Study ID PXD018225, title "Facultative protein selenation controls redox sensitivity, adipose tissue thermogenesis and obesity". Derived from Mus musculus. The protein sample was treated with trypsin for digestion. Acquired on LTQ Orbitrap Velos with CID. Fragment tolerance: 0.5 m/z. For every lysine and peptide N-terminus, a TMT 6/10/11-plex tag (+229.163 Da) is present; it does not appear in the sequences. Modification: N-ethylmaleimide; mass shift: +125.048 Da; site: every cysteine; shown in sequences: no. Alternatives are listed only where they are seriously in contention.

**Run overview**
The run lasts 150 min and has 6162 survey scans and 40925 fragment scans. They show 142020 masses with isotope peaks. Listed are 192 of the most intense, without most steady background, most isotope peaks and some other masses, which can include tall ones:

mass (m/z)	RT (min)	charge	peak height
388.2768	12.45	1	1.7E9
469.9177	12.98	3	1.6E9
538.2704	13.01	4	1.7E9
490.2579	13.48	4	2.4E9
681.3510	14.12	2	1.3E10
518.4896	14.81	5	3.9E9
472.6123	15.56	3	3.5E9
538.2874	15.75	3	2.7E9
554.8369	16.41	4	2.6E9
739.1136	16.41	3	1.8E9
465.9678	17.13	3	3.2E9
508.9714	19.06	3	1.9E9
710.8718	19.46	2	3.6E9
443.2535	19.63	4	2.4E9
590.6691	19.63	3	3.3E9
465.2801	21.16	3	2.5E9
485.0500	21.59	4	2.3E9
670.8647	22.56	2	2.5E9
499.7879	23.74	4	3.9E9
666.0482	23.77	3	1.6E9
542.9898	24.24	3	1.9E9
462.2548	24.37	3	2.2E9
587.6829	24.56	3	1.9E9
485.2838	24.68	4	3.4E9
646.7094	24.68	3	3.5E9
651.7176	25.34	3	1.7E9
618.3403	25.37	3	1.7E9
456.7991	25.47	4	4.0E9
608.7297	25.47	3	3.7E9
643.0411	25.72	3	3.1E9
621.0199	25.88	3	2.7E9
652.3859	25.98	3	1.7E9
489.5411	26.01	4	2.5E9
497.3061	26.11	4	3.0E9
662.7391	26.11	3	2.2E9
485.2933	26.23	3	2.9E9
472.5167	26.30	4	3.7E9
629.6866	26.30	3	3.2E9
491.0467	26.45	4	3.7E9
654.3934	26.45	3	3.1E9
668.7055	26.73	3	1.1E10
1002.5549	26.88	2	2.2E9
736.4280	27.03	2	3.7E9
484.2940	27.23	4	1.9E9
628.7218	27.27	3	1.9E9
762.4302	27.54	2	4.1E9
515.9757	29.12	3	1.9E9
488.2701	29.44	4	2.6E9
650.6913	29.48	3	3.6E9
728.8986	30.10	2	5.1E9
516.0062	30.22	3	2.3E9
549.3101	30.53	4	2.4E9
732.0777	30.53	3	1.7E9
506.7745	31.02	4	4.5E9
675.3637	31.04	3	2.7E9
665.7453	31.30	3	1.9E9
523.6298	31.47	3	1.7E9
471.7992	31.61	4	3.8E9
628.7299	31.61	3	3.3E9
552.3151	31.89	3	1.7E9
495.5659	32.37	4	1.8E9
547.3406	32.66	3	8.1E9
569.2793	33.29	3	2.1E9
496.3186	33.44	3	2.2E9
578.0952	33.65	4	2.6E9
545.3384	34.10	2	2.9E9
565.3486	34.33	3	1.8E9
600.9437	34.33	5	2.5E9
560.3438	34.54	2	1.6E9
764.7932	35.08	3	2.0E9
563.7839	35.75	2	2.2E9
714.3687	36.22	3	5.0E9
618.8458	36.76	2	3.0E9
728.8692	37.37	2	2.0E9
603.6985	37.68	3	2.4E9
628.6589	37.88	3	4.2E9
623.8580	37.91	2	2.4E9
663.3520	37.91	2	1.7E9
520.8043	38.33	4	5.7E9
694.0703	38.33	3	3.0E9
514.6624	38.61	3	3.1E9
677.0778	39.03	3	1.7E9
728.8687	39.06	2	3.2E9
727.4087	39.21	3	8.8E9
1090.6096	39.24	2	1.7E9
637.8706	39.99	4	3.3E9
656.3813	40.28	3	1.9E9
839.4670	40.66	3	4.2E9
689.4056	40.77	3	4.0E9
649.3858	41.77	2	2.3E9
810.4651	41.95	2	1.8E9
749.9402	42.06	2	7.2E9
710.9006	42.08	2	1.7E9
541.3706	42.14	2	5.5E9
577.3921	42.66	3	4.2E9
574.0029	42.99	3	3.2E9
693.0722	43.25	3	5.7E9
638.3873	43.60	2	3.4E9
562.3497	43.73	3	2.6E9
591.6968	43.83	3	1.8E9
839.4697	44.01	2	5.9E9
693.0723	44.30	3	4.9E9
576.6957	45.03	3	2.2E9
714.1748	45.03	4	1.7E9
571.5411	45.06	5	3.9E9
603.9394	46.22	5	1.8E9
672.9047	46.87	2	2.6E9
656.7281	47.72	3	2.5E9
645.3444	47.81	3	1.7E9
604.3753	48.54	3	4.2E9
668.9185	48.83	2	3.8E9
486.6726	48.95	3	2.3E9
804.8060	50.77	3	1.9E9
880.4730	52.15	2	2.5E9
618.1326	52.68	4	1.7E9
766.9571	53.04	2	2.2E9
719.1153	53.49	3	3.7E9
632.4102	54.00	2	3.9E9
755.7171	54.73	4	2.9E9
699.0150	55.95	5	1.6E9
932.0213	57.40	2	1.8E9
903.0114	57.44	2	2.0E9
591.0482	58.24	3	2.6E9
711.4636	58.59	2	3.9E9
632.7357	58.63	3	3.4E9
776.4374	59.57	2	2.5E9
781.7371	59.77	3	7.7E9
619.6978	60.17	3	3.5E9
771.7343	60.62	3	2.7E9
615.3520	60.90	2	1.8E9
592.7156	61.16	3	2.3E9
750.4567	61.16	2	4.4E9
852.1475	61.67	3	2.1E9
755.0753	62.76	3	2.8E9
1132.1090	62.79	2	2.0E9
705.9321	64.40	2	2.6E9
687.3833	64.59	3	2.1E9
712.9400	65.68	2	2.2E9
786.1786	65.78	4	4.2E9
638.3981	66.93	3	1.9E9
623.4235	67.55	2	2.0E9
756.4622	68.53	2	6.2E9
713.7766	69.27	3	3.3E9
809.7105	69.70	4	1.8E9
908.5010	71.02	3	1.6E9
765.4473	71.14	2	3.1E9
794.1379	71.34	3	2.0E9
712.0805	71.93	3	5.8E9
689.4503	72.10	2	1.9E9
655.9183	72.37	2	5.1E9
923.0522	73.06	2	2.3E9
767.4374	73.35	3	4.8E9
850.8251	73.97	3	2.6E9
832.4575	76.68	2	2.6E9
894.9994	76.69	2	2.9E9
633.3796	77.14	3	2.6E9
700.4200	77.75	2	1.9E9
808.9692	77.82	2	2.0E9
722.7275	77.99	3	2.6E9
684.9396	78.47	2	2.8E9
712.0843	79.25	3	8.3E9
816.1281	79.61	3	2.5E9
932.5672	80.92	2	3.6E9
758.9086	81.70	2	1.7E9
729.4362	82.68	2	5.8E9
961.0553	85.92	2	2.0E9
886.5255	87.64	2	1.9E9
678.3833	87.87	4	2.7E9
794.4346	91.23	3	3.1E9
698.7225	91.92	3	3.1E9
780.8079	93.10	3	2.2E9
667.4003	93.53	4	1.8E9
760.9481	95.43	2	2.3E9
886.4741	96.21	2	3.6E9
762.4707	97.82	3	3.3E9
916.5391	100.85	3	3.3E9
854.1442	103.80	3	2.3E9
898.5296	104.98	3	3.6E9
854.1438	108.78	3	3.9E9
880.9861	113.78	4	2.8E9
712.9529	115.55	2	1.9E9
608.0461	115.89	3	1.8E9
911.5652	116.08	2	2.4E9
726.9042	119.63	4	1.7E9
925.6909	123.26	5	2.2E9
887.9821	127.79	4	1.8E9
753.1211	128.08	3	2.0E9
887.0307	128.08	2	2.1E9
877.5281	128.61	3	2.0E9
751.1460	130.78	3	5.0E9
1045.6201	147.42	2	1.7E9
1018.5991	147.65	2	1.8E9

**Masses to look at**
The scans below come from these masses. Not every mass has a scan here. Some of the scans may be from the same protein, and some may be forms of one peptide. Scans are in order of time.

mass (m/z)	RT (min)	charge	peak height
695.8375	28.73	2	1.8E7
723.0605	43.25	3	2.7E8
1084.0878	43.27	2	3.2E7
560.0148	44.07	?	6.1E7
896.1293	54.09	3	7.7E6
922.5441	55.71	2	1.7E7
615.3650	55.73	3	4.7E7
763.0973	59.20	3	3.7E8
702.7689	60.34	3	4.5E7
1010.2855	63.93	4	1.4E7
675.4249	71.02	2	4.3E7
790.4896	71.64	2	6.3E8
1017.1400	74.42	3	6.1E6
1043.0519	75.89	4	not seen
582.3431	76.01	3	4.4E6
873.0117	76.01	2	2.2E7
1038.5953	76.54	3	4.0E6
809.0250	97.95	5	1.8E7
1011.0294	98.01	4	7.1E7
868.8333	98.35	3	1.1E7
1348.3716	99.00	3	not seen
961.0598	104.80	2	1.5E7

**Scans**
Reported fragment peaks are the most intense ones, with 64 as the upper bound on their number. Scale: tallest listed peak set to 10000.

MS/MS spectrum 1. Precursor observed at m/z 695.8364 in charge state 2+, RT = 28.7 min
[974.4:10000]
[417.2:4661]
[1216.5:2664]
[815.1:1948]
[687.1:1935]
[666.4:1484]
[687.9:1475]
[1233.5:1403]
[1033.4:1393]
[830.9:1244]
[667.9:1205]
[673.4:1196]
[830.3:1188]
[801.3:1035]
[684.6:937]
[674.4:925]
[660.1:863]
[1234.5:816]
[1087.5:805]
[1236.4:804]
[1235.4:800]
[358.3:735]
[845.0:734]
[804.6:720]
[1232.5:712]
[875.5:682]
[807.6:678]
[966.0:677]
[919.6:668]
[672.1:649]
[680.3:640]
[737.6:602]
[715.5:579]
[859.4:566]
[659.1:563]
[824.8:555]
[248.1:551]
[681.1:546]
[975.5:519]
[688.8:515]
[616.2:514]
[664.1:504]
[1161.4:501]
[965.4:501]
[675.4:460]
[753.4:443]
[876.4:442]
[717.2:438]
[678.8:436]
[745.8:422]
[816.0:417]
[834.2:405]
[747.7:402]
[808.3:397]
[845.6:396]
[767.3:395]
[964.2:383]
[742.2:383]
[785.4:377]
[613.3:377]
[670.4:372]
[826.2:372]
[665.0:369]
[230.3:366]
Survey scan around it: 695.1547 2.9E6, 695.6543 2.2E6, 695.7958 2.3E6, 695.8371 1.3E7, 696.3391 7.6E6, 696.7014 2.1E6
Fragment ions: b1 at 358.3, y3 or a2 at 417.2, b3 at 673.4, precursor-H2O^2+ at 687.1, b4 at 859.4, b5 at 974.4, b5 isotope at 975.5, y7 at 1033.4, b6 at 1087.5, b7 at 1216.5
Interpretation: QSCWDLER
How sure: 99%
Other possibilities: nothing close
From: a variant or close relative of Golgin subfamily A member 3 (Golga3, P55937)

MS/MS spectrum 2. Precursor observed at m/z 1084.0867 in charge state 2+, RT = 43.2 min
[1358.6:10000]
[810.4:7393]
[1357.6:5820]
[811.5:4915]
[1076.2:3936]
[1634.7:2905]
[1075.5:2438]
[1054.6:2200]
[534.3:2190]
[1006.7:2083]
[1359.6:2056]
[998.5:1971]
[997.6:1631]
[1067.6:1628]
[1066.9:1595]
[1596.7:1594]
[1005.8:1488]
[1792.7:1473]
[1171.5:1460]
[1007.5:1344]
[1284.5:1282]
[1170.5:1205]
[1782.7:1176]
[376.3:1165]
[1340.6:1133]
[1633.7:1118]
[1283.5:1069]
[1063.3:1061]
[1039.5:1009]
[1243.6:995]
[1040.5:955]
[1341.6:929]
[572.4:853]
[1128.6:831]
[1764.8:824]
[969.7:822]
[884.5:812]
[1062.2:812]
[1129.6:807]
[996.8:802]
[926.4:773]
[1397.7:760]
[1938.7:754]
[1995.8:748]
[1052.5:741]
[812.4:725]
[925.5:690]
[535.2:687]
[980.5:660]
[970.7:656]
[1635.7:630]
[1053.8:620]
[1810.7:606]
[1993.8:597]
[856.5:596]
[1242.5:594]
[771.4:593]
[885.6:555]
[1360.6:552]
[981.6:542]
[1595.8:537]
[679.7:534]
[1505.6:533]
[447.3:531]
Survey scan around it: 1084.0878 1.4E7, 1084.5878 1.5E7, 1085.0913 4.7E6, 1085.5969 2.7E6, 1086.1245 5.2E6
Fragment ions: y1 at 376.3, y2 at 447.3, y3 at 534.3, y3 isotope at 535.2, b3 at 572.4, b5 at 771.4, y5 at 810.4, y5 isotope at 811.5, a6 at 856.5, b6 at 884.5, b6 isotope at 885.6, y6 at 925.5, b7-NH3 at 980.5, b7 at 997.6, y7 at 1039.5, b8 at 1128.6, y8 at 1170.5, b9 at 1242.5, y9 at 1283.5, b10-NH3 at 1340.6, b10-NH3 isotope at 1341.6, b10 at 1357.6, y12 at 1595.8, b12 at 1633.7, y14-NH3 at 1764.8
Interpretation: RGEAQLLMNDFESAK
How sure: 99%
Other possibilities: nothing close
From: Peptidyl-prolyl cis-trans isomerase FKBP5 (Fkbp5, Q64378)

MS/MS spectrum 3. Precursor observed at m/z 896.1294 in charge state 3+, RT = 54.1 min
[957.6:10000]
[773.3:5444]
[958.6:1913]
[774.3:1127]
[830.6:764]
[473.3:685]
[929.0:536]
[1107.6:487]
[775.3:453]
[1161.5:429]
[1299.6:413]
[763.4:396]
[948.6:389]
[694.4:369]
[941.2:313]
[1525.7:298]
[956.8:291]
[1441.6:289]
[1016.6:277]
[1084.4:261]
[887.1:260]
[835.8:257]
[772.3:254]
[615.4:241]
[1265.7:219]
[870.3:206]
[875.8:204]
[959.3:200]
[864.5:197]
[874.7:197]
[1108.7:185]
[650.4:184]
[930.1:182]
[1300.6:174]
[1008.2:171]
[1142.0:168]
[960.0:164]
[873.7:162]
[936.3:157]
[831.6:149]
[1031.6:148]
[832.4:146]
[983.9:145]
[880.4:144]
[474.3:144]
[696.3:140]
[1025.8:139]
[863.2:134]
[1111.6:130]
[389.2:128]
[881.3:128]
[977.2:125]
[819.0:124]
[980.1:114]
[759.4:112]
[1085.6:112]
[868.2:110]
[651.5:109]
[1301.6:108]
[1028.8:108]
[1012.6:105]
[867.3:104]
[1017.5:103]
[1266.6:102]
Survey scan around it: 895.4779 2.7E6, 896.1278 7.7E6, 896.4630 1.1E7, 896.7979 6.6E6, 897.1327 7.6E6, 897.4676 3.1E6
Fragment ions: y2 at 473.3, y2 isotope at 474.3, b10^2+ at 694.4, y12^2+ at 763.4, b4 at 773.3, b4 isotope at 774.3, y5 at 830.6, y5 isotope at 831.6, b13^2+ at 835.8, b5 at 870.3, b15^2+ at 929.0, y16-H2O^2+ at 948.6, y16^2+ at 957.6, y7 at 1016.6, y7 isotope at 1017.5, b18^2+ at 1107.6, b8 at 1161.5, y10 at 1299.6, y10 isotope at 1300.6, y12 at 1525.7
Interpretation: CLSDPGPHPEPGEGEPFIPK
How sure: 99%
Other possibilities: nothing close
From: Sodium/hydrogen exchanger 1 (Slc9a1, Q61165)

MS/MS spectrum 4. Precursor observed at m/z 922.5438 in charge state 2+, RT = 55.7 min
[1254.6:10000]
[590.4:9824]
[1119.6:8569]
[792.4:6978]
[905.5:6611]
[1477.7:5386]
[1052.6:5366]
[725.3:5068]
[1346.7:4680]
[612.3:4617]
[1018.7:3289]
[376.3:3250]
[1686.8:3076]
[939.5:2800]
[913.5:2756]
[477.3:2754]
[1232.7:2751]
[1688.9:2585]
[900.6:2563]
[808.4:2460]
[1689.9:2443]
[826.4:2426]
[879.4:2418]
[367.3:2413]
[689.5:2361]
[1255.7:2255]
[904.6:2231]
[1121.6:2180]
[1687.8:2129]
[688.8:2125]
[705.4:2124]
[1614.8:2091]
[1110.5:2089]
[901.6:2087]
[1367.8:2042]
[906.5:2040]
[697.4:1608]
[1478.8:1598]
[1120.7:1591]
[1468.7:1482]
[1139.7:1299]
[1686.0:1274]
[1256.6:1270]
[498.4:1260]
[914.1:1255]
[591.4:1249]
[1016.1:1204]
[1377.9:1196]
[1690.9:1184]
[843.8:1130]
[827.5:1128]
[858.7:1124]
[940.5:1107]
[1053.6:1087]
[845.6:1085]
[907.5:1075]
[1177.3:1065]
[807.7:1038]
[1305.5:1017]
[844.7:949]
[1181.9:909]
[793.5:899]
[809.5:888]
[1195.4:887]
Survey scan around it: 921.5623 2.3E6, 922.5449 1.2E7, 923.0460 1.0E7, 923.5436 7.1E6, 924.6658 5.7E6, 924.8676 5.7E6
Fragment ions: b1 at 367.3, y1 at 376.3, y2 at 477.3, y3 at 590.4, y3 isotope at 591.4, b3 at 612.3, a4 at 697.4, y4 at 705.4, b4 at 725.3, y5 at 792.4, y5 isotope at 793.5, b5-H2O at 808.4, b5 at 826.4, b5 isotope at 827.5, y6 at 905.5, y6 isotope at 906.5, precursor-H2O^2+ at 913.5, b6 at 939.5, b6 isotope at 940.5, y7 at 1018.7, b7 at 1052.6, b7 isotope at 1053.6, y8 at 1119.6, y8 isotope at 1120.7, b8-H2O at 1121.6, b8 at 1139.7, y9 at 1232.7, b9 at 1254.6, b9 isotope at 1255.7, y10 at 1346.7, b10 at 1367.8, b11 at 1468.7, y11 at 1477.7, y11 isotope at 1478.8
Interpretation: HMNITLLSDITK
How sure: 99%
Other possibilities: nothing close
From: Thioredoxin-dependent peroxide reductase, mitochondrial (Prdx3, P20108)

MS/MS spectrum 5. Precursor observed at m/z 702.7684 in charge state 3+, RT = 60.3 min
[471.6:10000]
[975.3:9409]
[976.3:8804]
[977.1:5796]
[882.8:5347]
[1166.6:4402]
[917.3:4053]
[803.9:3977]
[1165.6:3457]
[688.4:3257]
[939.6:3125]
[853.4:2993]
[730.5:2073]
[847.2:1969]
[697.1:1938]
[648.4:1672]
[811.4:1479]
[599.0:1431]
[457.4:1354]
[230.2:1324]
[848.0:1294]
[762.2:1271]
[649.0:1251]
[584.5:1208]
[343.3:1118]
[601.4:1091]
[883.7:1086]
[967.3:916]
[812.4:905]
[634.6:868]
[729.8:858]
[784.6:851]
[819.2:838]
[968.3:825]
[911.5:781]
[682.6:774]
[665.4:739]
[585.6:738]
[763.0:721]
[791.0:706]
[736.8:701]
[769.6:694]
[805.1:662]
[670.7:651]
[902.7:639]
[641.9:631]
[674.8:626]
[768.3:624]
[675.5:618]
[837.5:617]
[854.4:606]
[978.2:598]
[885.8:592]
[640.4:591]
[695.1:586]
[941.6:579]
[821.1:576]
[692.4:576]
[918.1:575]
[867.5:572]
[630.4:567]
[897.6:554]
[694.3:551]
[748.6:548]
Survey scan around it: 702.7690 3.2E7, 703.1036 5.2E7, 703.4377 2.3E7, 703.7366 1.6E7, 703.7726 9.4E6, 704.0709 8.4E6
Fragment ions: b1 at 343.3, b5^2+ or b3 at 471.6, b4 at 584.5, b8^2+ at 599.0, y5-H2O at 630.4, y5 at 648.4, precursor-H2O^3+ at 697.1, b10^2+ at 729.8, y11^2+ at 762.2, b11^2+ at 803.9, y6 at 811.4, y6 isotope at 812.4, y13^2+ at 847.2, b12^2+ at 853.4, y14^2+ at 882.8, b13^2+ at 917.3, b5 at 941.6, y10 at 1165.6
Interpretation: LAGLKPGTVYFVQVR
How sure: 99%
Other possibilities: nothing close
From: Cytokine receptor-like factor 1 (Crlf1, Q9JM58)

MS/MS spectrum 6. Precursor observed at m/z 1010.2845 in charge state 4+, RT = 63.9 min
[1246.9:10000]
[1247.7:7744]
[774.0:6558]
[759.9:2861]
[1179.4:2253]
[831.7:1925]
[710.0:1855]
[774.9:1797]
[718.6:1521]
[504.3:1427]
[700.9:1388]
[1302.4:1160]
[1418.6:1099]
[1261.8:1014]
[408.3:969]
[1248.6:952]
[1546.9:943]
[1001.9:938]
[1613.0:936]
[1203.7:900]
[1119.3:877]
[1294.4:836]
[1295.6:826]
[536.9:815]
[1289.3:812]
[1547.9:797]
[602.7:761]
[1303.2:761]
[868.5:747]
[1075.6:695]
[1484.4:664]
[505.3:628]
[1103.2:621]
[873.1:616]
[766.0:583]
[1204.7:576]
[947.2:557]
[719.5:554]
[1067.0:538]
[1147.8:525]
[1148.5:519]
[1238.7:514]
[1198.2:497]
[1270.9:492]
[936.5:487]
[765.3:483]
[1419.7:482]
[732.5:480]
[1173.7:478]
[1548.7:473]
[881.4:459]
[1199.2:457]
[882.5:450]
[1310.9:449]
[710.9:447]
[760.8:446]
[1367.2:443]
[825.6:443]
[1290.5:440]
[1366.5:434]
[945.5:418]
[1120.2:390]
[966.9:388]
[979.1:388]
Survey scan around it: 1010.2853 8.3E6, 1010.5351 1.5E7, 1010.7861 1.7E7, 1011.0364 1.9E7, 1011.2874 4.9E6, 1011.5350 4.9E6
Fragment ions: b3^2+ at 408.3, y2 at 504.3, y2 isotope at 505.3, b5^2+ at 536.9, b8-H2O^2+ at 700.9, b8^2+ at 710.0, y4 at 732.5, b9^2+ at 774.0, y17^3+ at 831.7, b11^2+ at 873.1, y11^2+ at 947.2, y13^2+ at 1075.6, y14^2+ at 1119.3, y15^2+ at 1147.8, b24^3+ at 1179.4, y16^2+ at 1198.2, b6 or b17^2+ at 1203.7, y17^2+ at 1246.9, y18^2+ at 1310.9, y20^2+ at 1418.6, b9 at 1546.9
Interpretation: KLDEQMSQQPTGSQEMEDLKWELDQK
How sure: 99%
Other possibilities: nothing close
From: Golgin subfamily A member 3 (Golga3, P55937)

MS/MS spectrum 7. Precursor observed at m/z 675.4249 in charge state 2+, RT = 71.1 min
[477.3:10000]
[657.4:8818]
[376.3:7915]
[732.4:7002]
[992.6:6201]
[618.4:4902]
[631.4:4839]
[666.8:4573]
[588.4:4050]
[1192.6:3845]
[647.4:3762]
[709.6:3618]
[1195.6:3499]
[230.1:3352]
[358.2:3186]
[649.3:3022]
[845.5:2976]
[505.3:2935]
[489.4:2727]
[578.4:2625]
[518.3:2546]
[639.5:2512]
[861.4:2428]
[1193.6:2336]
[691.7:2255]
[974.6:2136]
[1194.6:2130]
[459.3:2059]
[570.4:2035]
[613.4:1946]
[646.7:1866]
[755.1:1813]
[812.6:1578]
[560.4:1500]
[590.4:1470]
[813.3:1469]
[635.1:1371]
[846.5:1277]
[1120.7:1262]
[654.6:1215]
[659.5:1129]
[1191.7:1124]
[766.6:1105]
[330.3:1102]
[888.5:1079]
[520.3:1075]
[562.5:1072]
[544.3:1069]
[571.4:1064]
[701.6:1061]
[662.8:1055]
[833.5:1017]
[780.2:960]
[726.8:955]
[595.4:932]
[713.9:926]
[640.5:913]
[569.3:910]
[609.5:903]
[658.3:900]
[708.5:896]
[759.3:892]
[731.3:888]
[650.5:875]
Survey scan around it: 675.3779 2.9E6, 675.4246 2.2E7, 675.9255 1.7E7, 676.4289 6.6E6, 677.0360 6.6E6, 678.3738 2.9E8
Fragment ions: a1 at 330.3, b1 at 358.2, y1 at 376.3, a2 at 477.3, y2 at 489.4, b2 at 505.3, a3 at 590.4, b3 at 618.4, y3-H2O or b4-H2O at 657.4, precursor-H2O^2+ at 666.8, y4 at 732.4, a5 at 833.5, y5 at 845.5, y5 isotope at 846.5, b5 at 861.4, b6 at 974.6, y6 at 992.6
Interpretation: QFLGWLK
How sure: 95%
Other possibilities: nothing close
From: Cytokine receptor-like factor 1 (Crlf1, Q9JM58)

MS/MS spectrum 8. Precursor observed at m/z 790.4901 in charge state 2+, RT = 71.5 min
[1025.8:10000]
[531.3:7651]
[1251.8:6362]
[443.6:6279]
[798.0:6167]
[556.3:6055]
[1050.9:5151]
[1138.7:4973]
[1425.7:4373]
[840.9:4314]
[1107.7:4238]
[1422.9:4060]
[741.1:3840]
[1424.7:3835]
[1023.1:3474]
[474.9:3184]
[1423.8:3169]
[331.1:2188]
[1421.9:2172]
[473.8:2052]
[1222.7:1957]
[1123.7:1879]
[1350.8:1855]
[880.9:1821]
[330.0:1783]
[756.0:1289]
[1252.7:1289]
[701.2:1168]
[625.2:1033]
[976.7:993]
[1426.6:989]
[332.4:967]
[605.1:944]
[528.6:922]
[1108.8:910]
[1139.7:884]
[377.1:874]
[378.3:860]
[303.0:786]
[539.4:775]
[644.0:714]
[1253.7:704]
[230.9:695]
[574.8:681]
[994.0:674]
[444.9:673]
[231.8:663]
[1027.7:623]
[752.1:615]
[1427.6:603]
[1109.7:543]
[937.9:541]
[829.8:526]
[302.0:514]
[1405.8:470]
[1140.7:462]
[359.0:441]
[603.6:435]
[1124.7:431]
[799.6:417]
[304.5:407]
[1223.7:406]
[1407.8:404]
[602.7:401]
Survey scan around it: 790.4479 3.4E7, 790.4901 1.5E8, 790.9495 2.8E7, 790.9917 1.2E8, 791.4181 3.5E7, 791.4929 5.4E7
Fragment ions: y6 at 798.0, b5 at 840.9, b6 at 937.9, y7 at 1025.8, b7 at 1050.9, b8 at 1107.7, b8 isotope at 1108.8, y8 at 1138.7, y8 isotope at 1139.7, y9 at 1251.8, y9 isotope at 1252.7
Interpretation: VLLCGPIGPK
How sure: 80%
Other possibilities: nothing close
From: ADP-dependent glucokinase (Adpgk, Q8VDL4), if the peptide is right

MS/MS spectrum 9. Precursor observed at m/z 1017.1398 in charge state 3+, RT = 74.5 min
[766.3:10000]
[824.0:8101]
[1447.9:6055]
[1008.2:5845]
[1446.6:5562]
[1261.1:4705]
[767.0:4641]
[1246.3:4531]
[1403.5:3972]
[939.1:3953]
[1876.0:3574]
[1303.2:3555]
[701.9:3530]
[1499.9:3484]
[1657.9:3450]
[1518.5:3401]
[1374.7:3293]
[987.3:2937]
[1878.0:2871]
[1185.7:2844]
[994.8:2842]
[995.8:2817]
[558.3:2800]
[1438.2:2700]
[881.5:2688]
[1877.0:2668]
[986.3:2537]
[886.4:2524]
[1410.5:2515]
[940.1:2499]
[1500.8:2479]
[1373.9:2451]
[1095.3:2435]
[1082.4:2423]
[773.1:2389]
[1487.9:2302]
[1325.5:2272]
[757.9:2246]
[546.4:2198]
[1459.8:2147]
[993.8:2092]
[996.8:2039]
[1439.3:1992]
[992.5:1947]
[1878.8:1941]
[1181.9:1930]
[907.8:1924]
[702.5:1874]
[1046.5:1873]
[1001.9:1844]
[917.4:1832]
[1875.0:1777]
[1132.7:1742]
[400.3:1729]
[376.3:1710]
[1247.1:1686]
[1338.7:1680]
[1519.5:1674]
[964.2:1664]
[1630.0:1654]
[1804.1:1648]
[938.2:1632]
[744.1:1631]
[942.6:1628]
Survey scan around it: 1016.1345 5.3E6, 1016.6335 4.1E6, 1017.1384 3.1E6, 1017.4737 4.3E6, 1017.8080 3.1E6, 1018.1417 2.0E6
Fragment ions: b2 at 400.3, y5 at 558.3, y12^2+ at 701.9, y13^2+ at 766.3, y14^2+ at 824.0, y15^2+ at 881.5, b5 at 886.4, y8 at 917.4, b15-NH3^2+ or b15-H2O^2+ at 993.8, y9 at 1046.5, y19^2+ at 1082.4, b17^2+ at 1132.7, b18^2+ at 1181.9, b19^2+ at 1246.3, y21^2+ at 1261.1, b20^2+ at 1303.2, y22^2+ at 1325.5, b21^2+ at 1338.7, b22^2+ at 1373.9, b10 at 1403.5, b23^2+ at 1438.2, b11 at 1518.5, b11 isotope at 1519.5
Interpretation: AVECEEGSEDDESLREMVELAAQR
How sure: 99%
Other possibilities: nothing close
From: Cleavage and polyadenylation specificity factor subunit 3 (Cpsf3, Q9QXK7)

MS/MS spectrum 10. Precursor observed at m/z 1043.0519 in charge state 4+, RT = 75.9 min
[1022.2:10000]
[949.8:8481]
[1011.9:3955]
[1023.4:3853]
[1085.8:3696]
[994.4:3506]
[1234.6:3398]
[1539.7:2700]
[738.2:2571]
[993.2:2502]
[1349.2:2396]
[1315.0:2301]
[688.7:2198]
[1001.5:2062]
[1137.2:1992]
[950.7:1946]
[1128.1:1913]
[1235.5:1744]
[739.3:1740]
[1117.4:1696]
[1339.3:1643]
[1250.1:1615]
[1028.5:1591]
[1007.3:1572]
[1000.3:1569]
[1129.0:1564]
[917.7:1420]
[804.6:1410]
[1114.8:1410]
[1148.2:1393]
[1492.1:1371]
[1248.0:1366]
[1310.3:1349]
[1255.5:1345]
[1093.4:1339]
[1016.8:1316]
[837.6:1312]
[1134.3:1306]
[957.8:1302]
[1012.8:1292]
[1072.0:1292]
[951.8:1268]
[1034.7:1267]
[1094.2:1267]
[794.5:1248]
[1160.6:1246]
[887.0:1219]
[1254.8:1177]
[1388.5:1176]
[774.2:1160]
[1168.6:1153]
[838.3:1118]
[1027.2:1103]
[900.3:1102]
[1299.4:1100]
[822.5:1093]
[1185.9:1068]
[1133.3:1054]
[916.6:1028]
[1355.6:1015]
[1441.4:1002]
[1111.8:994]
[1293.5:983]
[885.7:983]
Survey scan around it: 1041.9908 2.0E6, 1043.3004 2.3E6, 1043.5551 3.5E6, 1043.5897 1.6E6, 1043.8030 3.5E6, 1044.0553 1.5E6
Fragment ions: b5 at 822.5, y7 at 916.6, y14^2+ at 949.8, b15^2+ at 993.2, y23^3+ at 994.4, y15^2+ at 1000.3, b16^2+ at 1085.8, y16^2+ at 1093.4, y18^2+ at 1185.9, y19^2+ at 1234.6
Interpretation: AFQFVETHGEVCPANWTPESPTIKPSPTASK
How sure: 90%
Other possibilities: nothing close
From: Thioredoxin-dependent peroxide reductase, mitochondrial (Prdx3, P20108)

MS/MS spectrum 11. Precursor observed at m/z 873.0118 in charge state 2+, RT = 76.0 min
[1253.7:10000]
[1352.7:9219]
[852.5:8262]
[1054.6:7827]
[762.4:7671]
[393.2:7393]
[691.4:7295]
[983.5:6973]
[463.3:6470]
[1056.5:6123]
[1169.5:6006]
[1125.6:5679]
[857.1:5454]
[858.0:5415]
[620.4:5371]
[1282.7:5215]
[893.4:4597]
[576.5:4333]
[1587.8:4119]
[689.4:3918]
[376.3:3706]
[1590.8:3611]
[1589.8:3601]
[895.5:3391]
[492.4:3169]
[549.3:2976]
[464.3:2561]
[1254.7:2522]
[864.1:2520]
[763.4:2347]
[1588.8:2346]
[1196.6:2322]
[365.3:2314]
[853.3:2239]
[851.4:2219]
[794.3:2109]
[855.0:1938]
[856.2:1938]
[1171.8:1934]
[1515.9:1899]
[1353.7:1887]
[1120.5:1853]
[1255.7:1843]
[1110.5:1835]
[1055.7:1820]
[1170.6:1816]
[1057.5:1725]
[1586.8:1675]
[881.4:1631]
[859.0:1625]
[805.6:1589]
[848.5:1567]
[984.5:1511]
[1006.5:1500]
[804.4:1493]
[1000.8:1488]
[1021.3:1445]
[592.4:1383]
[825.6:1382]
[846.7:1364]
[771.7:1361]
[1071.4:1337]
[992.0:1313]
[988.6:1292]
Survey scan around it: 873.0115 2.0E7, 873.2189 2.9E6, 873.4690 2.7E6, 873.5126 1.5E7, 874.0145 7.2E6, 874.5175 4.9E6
Fragment ions: a1 at 365.3, y1 at 376.3, b1 at 393.2, y2 at 463.3, b2 or y6^2+ at 492.4, b3 at 549.3, y3 at 576.5, a4 at 592.4, b4 at 620.4, y4 at 689.4, b5 at 691.4, b6 at 762.4, b6 isotope at 763.4, y5 at 852.5, y5 isotope at 853.3, precursor-H2O^2+ at 864.1, b7 at 893.4, y6 at 983.5, y6 isotope at 984.5, y7 at 1054.6, y7 isotope at 1055.7, b8 at 1056.5, b8 isotope at 1057.5, y8 at 1125.6, b9 at 1169.5, b9 isotope at 1170.6, y9 at 1196.6, y10 at 1253.7, y10 isotope at 1254.7, b10 at 1282.7, y11 at 1352.7, y11 isotope at 1353.7
Interpretation: YVGAAAMYLISK
How sure: 99%
Other possibilities: nothing close
From: Prostaglandin E synthase 2 (Ptges2, Q8BWM0)

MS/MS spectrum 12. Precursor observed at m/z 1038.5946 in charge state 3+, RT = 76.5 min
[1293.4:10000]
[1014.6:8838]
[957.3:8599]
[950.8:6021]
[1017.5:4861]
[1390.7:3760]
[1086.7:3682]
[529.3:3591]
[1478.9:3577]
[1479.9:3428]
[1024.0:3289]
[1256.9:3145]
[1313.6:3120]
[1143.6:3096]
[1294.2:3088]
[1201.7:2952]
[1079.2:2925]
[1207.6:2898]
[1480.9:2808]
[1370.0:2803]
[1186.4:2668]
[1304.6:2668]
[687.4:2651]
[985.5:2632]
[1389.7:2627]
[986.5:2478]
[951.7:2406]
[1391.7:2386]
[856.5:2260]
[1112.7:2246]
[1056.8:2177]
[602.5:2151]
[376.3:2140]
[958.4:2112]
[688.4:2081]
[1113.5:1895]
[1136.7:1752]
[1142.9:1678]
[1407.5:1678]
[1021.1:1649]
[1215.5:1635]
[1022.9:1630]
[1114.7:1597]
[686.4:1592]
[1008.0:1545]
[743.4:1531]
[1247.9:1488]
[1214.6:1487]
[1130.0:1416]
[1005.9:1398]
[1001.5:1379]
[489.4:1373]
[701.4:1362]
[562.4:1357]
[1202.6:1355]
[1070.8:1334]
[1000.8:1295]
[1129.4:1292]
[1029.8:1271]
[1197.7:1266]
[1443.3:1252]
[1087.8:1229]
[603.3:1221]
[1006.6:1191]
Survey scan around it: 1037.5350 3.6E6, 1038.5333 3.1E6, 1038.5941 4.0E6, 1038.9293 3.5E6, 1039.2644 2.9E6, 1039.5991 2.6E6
Fragment ions: y1 at 376.3, y2 at 489.4, b3 at 529.3, y3 at 602.5, b5 at 743.4, b6 at 856.5, y12^2+ at 950.8, b13^2+ at 957.3, b7 at 985.5, b14^2+ at 1014.6, b15^2+ at 1079.2, y7 at 1086.7, y7 isotope at 1087.8, b16^2+ at 1143.6, y16^2+ at 1186.4, y8 at 1201.7, y8 isotope at 1202.6, b17^2+ at 1207.6, b9 at 1214.6, b18-H2O^2+ at 1247.9, b18^2+ at 1256.9, y18^2+ at 1293.4, b19^2+ at 1313.6, b20^2+ at 1370.0, y20^2+ at 1407.5
Interpretation: ALDTLLEQTPKEDDEQQVIIK
How sure: 99%
Other possibilities: nothing close
From: DmX-like protein 2 (Dmxl2, Q8BPN8)

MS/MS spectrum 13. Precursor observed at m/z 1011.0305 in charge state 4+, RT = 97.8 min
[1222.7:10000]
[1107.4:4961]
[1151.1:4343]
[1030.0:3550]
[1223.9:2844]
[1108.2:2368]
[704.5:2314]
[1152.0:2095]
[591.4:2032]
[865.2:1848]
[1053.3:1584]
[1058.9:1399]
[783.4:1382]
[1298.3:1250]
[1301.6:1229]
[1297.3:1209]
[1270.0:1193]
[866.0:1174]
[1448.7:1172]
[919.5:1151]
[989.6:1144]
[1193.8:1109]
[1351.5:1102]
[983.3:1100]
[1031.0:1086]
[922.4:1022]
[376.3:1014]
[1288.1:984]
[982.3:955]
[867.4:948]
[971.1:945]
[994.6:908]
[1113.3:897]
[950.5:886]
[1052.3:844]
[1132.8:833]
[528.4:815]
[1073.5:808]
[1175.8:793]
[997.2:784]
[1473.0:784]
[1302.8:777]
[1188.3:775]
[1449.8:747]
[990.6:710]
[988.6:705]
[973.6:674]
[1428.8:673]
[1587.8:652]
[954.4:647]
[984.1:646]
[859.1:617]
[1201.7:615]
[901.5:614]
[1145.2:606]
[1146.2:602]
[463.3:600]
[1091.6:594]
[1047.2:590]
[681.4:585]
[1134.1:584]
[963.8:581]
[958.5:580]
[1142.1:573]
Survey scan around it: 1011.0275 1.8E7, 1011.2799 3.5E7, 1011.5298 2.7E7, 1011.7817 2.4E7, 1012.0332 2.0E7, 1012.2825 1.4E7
Fragment ions: y1 at 376.3, y2 at 463.3, y3 at 591.4, y4 at 704.5, y19^3+ at 865.2, y5 at 867.4, b13^2+ at 919.5, y6 at 954.4, b15-H2O^2+ at 989.6, y15^2+ at 1052.3, b8 at 1073.5, b18^2+ at 1270.0, y19-H2O^2+ at 1288.1, y19^2+ at 1297.3, b9 at 1301.6, b9 isotope at 1302.8, b19^2+ at 1351.5, b10 at 1448.7, b10 isotope at 1449.8, b24^2+ at 1587.8
Interpretation: ITQSSLTICFPEYTGANKYDEAASYIQSK
How sure: 99%
Other possibilities: nothing close
From: Guanine nucleotide-binding protein G(i) subunit alpha-2 (Gnai2, P08752)

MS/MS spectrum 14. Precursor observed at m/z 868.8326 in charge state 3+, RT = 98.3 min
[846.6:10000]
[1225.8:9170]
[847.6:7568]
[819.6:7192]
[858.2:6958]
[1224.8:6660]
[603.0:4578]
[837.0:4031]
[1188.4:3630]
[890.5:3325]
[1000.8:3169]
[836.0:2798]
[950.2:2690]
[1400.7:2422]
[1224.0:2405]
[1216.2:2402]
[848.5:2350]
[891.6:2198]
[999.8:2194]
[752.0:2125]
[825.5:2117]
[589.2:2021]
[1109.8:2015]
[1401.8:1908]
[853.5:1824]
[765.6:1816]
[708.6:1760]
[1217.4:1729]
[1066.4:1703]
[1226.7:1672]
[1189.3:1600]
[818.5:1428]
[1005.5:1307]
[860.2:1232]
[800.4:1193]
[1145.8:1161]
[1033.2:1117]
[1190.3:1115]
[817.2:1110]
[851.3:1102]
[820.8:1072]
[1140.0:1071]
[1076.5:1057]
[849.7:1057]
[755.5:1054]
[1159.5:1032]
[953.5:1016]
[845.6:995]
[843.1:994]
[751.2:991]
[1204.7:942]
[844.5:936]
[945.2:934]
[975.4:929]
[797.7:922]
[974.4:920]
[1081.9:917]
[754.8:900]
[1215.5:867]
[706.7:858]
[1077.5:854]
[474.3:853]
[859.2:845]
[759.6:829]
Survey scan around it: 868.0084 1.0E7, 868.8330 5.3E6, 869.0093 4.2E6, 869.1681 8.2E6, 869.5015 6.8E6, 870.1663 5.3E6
Fragment ions: b2 at 474.3, y5-H2O at 589.2, b7^2+ at 603.0, b9^2+ at 708.6, b11^2+ at 800.4, b12^2+ at 858.2, y8 at 890.5, y8 isotope at 891.6, b14^2+ at 950.2, b15^2+ at 999.8, y17^2+ at 1000.8, y9 at 1005.5, y18^2+ at 1066.4, y10 at 1076.5, y10 isotope at 1077.5, b17^2+ at 1109.8, y19^2+ at 1140.0, b18^2+ at 1159.5, b7 at 1204.7, b19^2+ at 1216.2, y13 at 1400.7, y13 isotope at 1401.8
Interpretation: PFMGGQKPNLADLAVYGVLR
How sure: 99%
Other possibilities: nothing close
From: Prostaglandin E synthase 2 (Ptges2, Q8BWM0)

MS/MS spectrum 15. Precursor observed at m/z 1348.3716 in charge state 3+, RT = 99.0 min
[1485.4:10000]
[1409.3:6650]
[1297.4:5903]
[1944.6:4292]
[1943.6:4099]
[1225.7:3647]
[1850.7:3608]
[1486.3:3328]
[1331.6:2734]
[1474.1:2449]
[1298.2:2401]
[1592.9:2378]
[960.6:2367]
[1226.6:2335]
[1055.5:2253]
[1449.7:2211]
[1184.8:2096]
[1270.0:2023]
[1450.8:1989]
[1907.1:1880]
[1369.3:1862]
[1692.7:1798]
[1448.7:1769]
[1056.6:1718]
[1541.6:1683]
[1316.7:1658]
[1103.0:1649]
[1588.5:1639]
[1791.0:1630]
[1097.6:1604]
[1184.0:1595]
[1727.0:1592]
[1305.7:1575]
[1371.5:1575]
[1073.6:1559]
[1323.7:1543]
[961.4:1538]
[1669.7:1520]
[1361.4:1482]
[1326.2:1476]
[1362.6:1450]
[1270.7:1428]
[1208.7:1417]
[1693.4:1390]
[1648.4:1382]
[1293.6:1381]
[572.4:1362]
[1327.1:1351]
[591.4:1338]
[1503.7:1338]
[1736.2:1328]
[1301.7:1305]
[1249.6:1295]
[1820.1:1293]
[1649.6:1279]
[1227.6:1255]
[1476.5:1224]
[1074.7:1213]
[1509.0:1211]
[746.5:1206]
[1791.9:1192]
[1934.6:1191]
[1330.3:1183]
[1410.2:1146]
Fragment ions: b3 at 572.4, y3 at 591.4, b5 at 746.5, b7 at 960.6, b7 isotope at 961.4, b8 at 1073.6, b8 isotope at 1074.7, y16^2+ at 1103.0, y17^2+ at 1184.8, y9-NH3 at 1208.7, y9 at 1225.7, y9 isotope at 1226.6, y18^2+ at 1249.6, y19^2+ at 1297.4, b9 at 1301.7, y10-NH3 at 1323.7, y20^2+ at 1371.5, b20^2+ at 1409.3, b10 at 1448.7, b21^2+ at 1474.1, y21-H2O^2+ at 1476.5, y21^2+ at 1485.4, y11 at 1503.7, y22^2+ at 1541.6, b24^2+ at 1588.5, b25^2+ at 1669.7, y25^2+ at 1692.7, y26^2+ at 1736.2, y28^2+ at 1850.7
Interpretation: ITQSSLTICFPEYTGAN[Deamidated]KYDEAASYIQSK via the M+1 peak
How sure: 90%
Other possibilities: nothing close
From: Guanine nucleotide-binding protein G(i) subunit alpha-2 (Gnai2, P08752)

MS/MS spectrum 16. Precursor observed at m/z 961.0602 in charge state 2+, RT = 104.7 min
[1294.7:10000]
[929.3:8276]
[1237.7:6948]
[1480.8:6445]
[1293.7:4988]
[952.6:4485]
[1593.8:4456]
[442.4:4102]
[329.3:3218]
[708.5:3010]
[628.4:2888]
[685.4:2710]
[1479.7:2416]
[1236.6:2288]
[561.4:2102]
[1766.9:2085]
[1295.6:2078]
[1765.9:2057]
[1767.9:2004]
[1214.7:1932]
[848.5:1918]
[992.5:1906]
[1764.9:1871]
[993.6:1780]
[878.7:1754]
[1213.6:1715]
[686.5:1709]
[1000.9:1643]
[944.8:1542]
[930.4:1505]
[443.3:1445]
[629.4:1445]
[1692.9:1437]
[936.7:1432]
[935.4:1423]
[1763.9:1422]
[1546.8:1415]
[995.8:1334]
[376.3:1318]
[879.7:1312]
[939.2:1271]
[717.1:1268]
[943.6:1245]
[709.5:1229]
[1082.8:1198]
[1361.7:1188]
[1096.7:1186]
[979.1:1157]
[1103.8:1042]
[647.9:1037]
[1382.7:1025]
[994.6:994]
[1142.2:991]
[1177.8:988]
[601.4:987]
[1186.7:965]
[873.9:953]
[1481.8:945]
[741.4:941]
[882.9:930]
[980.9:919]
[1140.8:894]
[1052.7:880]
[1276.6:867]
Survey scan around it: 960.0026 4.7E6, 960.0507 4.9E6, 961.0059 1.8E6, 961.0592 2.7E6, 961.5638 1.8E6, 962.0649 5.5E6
Fragment ions: b1 at 329.3, y1 at 376.3, b2 at 442.4, b2 isotope at 443.3, y3 at 561.4, b3 at 628.4, b3 isotope at 629.4, b4 at 685.4, y4 at 708.5, y4 isotope at 709.5, y6 at 878.7, b6 at 929.3, b6 isotope at 930.4, y7 at 935.4, y8 at 992.5, b10 at 1213.6, y10 at 1236.6, y11 at 1293.7, y12 at 1479.7
Interpretation: VIWGPFGGGIFGQK
How sure: 99%
Other possibilities: nothing close
From: Rho GTPase-activating protein 24 (Arhgap24, Q8C4V1)

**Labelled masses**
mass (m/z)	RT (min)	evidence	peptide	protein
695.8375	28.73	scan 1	QSCWDLER	a variant or close relative of Golga3
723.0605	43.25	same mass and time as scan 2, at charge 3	RGEAQLLMNDFESAK	Fkbp5
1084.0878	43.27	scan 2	RGEAQLLMNDFESAK	Fkbp5
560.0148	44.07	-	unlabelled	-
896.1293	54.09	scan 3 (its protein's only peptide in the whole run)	CLSDPGPHPEPGEGEPFIPK	Slc9a1 (rests on one peptide)
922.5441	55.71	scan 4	HMNITLLSDITK	Prdx3
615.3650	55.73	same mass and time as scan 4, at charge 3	HMNITLLSDITK	Prdx3
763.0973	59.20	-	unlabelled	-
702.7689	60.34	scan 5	LAGLKPGTVYFVQVR	Crlf1
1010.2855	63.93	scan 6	KLDEQMSQQPTGSQEMEDLKWELDQK	Golga3
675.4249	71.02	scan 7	QFLGWLK	Crlf1
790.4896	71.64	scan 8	VLLCGPIGPK (uncertain)	Adpgk, if the peptide is right
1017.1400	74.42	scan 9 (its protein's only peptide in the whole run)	AVECEEGSEDDESLREMVELAAQR	Cpsf3 (rests on one peptide)
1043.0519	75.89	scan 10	AFQFVETHGEVCPANWTPESPTIKPSPTASK	Prdx3
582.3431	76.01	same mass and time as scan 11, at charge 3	YVGAAAMYLISK	Ptges2
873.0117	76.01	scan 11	YVGAAAMYLISK	Ptges2
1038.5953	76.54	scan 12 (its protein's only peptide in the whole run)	ALDTLLEQTPKEDDEQQVIIK	Dmxl2 (rests on one peptide)
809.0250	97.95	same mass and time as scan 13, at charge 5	ITQSSLTICFPEYTGANKYDEAASYIQSK	Gnai2
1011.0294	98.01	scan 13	ITQSSLTICFPEYTGANKYDEAASYIQSK	Gnai2
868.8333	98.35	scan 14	PFMGGQKPNLADLAVYGVLR	Ptges2
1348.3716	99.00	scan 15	ITQSSLTICFPEYTGAN[Deamidated]KYDEAASYIQSK via the M+1 peak	Gnai2
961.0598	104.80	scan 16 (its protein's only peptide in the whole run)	VIWGPFGGGIFGQK	Arhgap24 (rests on one peptide)

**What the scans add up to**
- Scans 1 and 6: 2 peptides of Golgin subfamily A member 3 (Golga3, P55937) or of its close relatives.
- Scans 4 and 10: 2 peptides of Thioredoxin-dependent peroxide reductase, mitochondrial (Prdx3, P20108). These scans cover residues 156-167 and 219-249 of its 257 residues.
- Scans 5 and 7: 2 peptides of Cytokine receptor-like factor 1 (Crlf1, Q9JM58). These scans cover residues 301-315 and 372-378 of its 425 residues.
- Scans 11 and 14: 2 peptides of Prostaglandin E synthase 2 (Ptges2, Q8BWM0). These scans cover residues 279-290 and 322-341 of its 384 residues.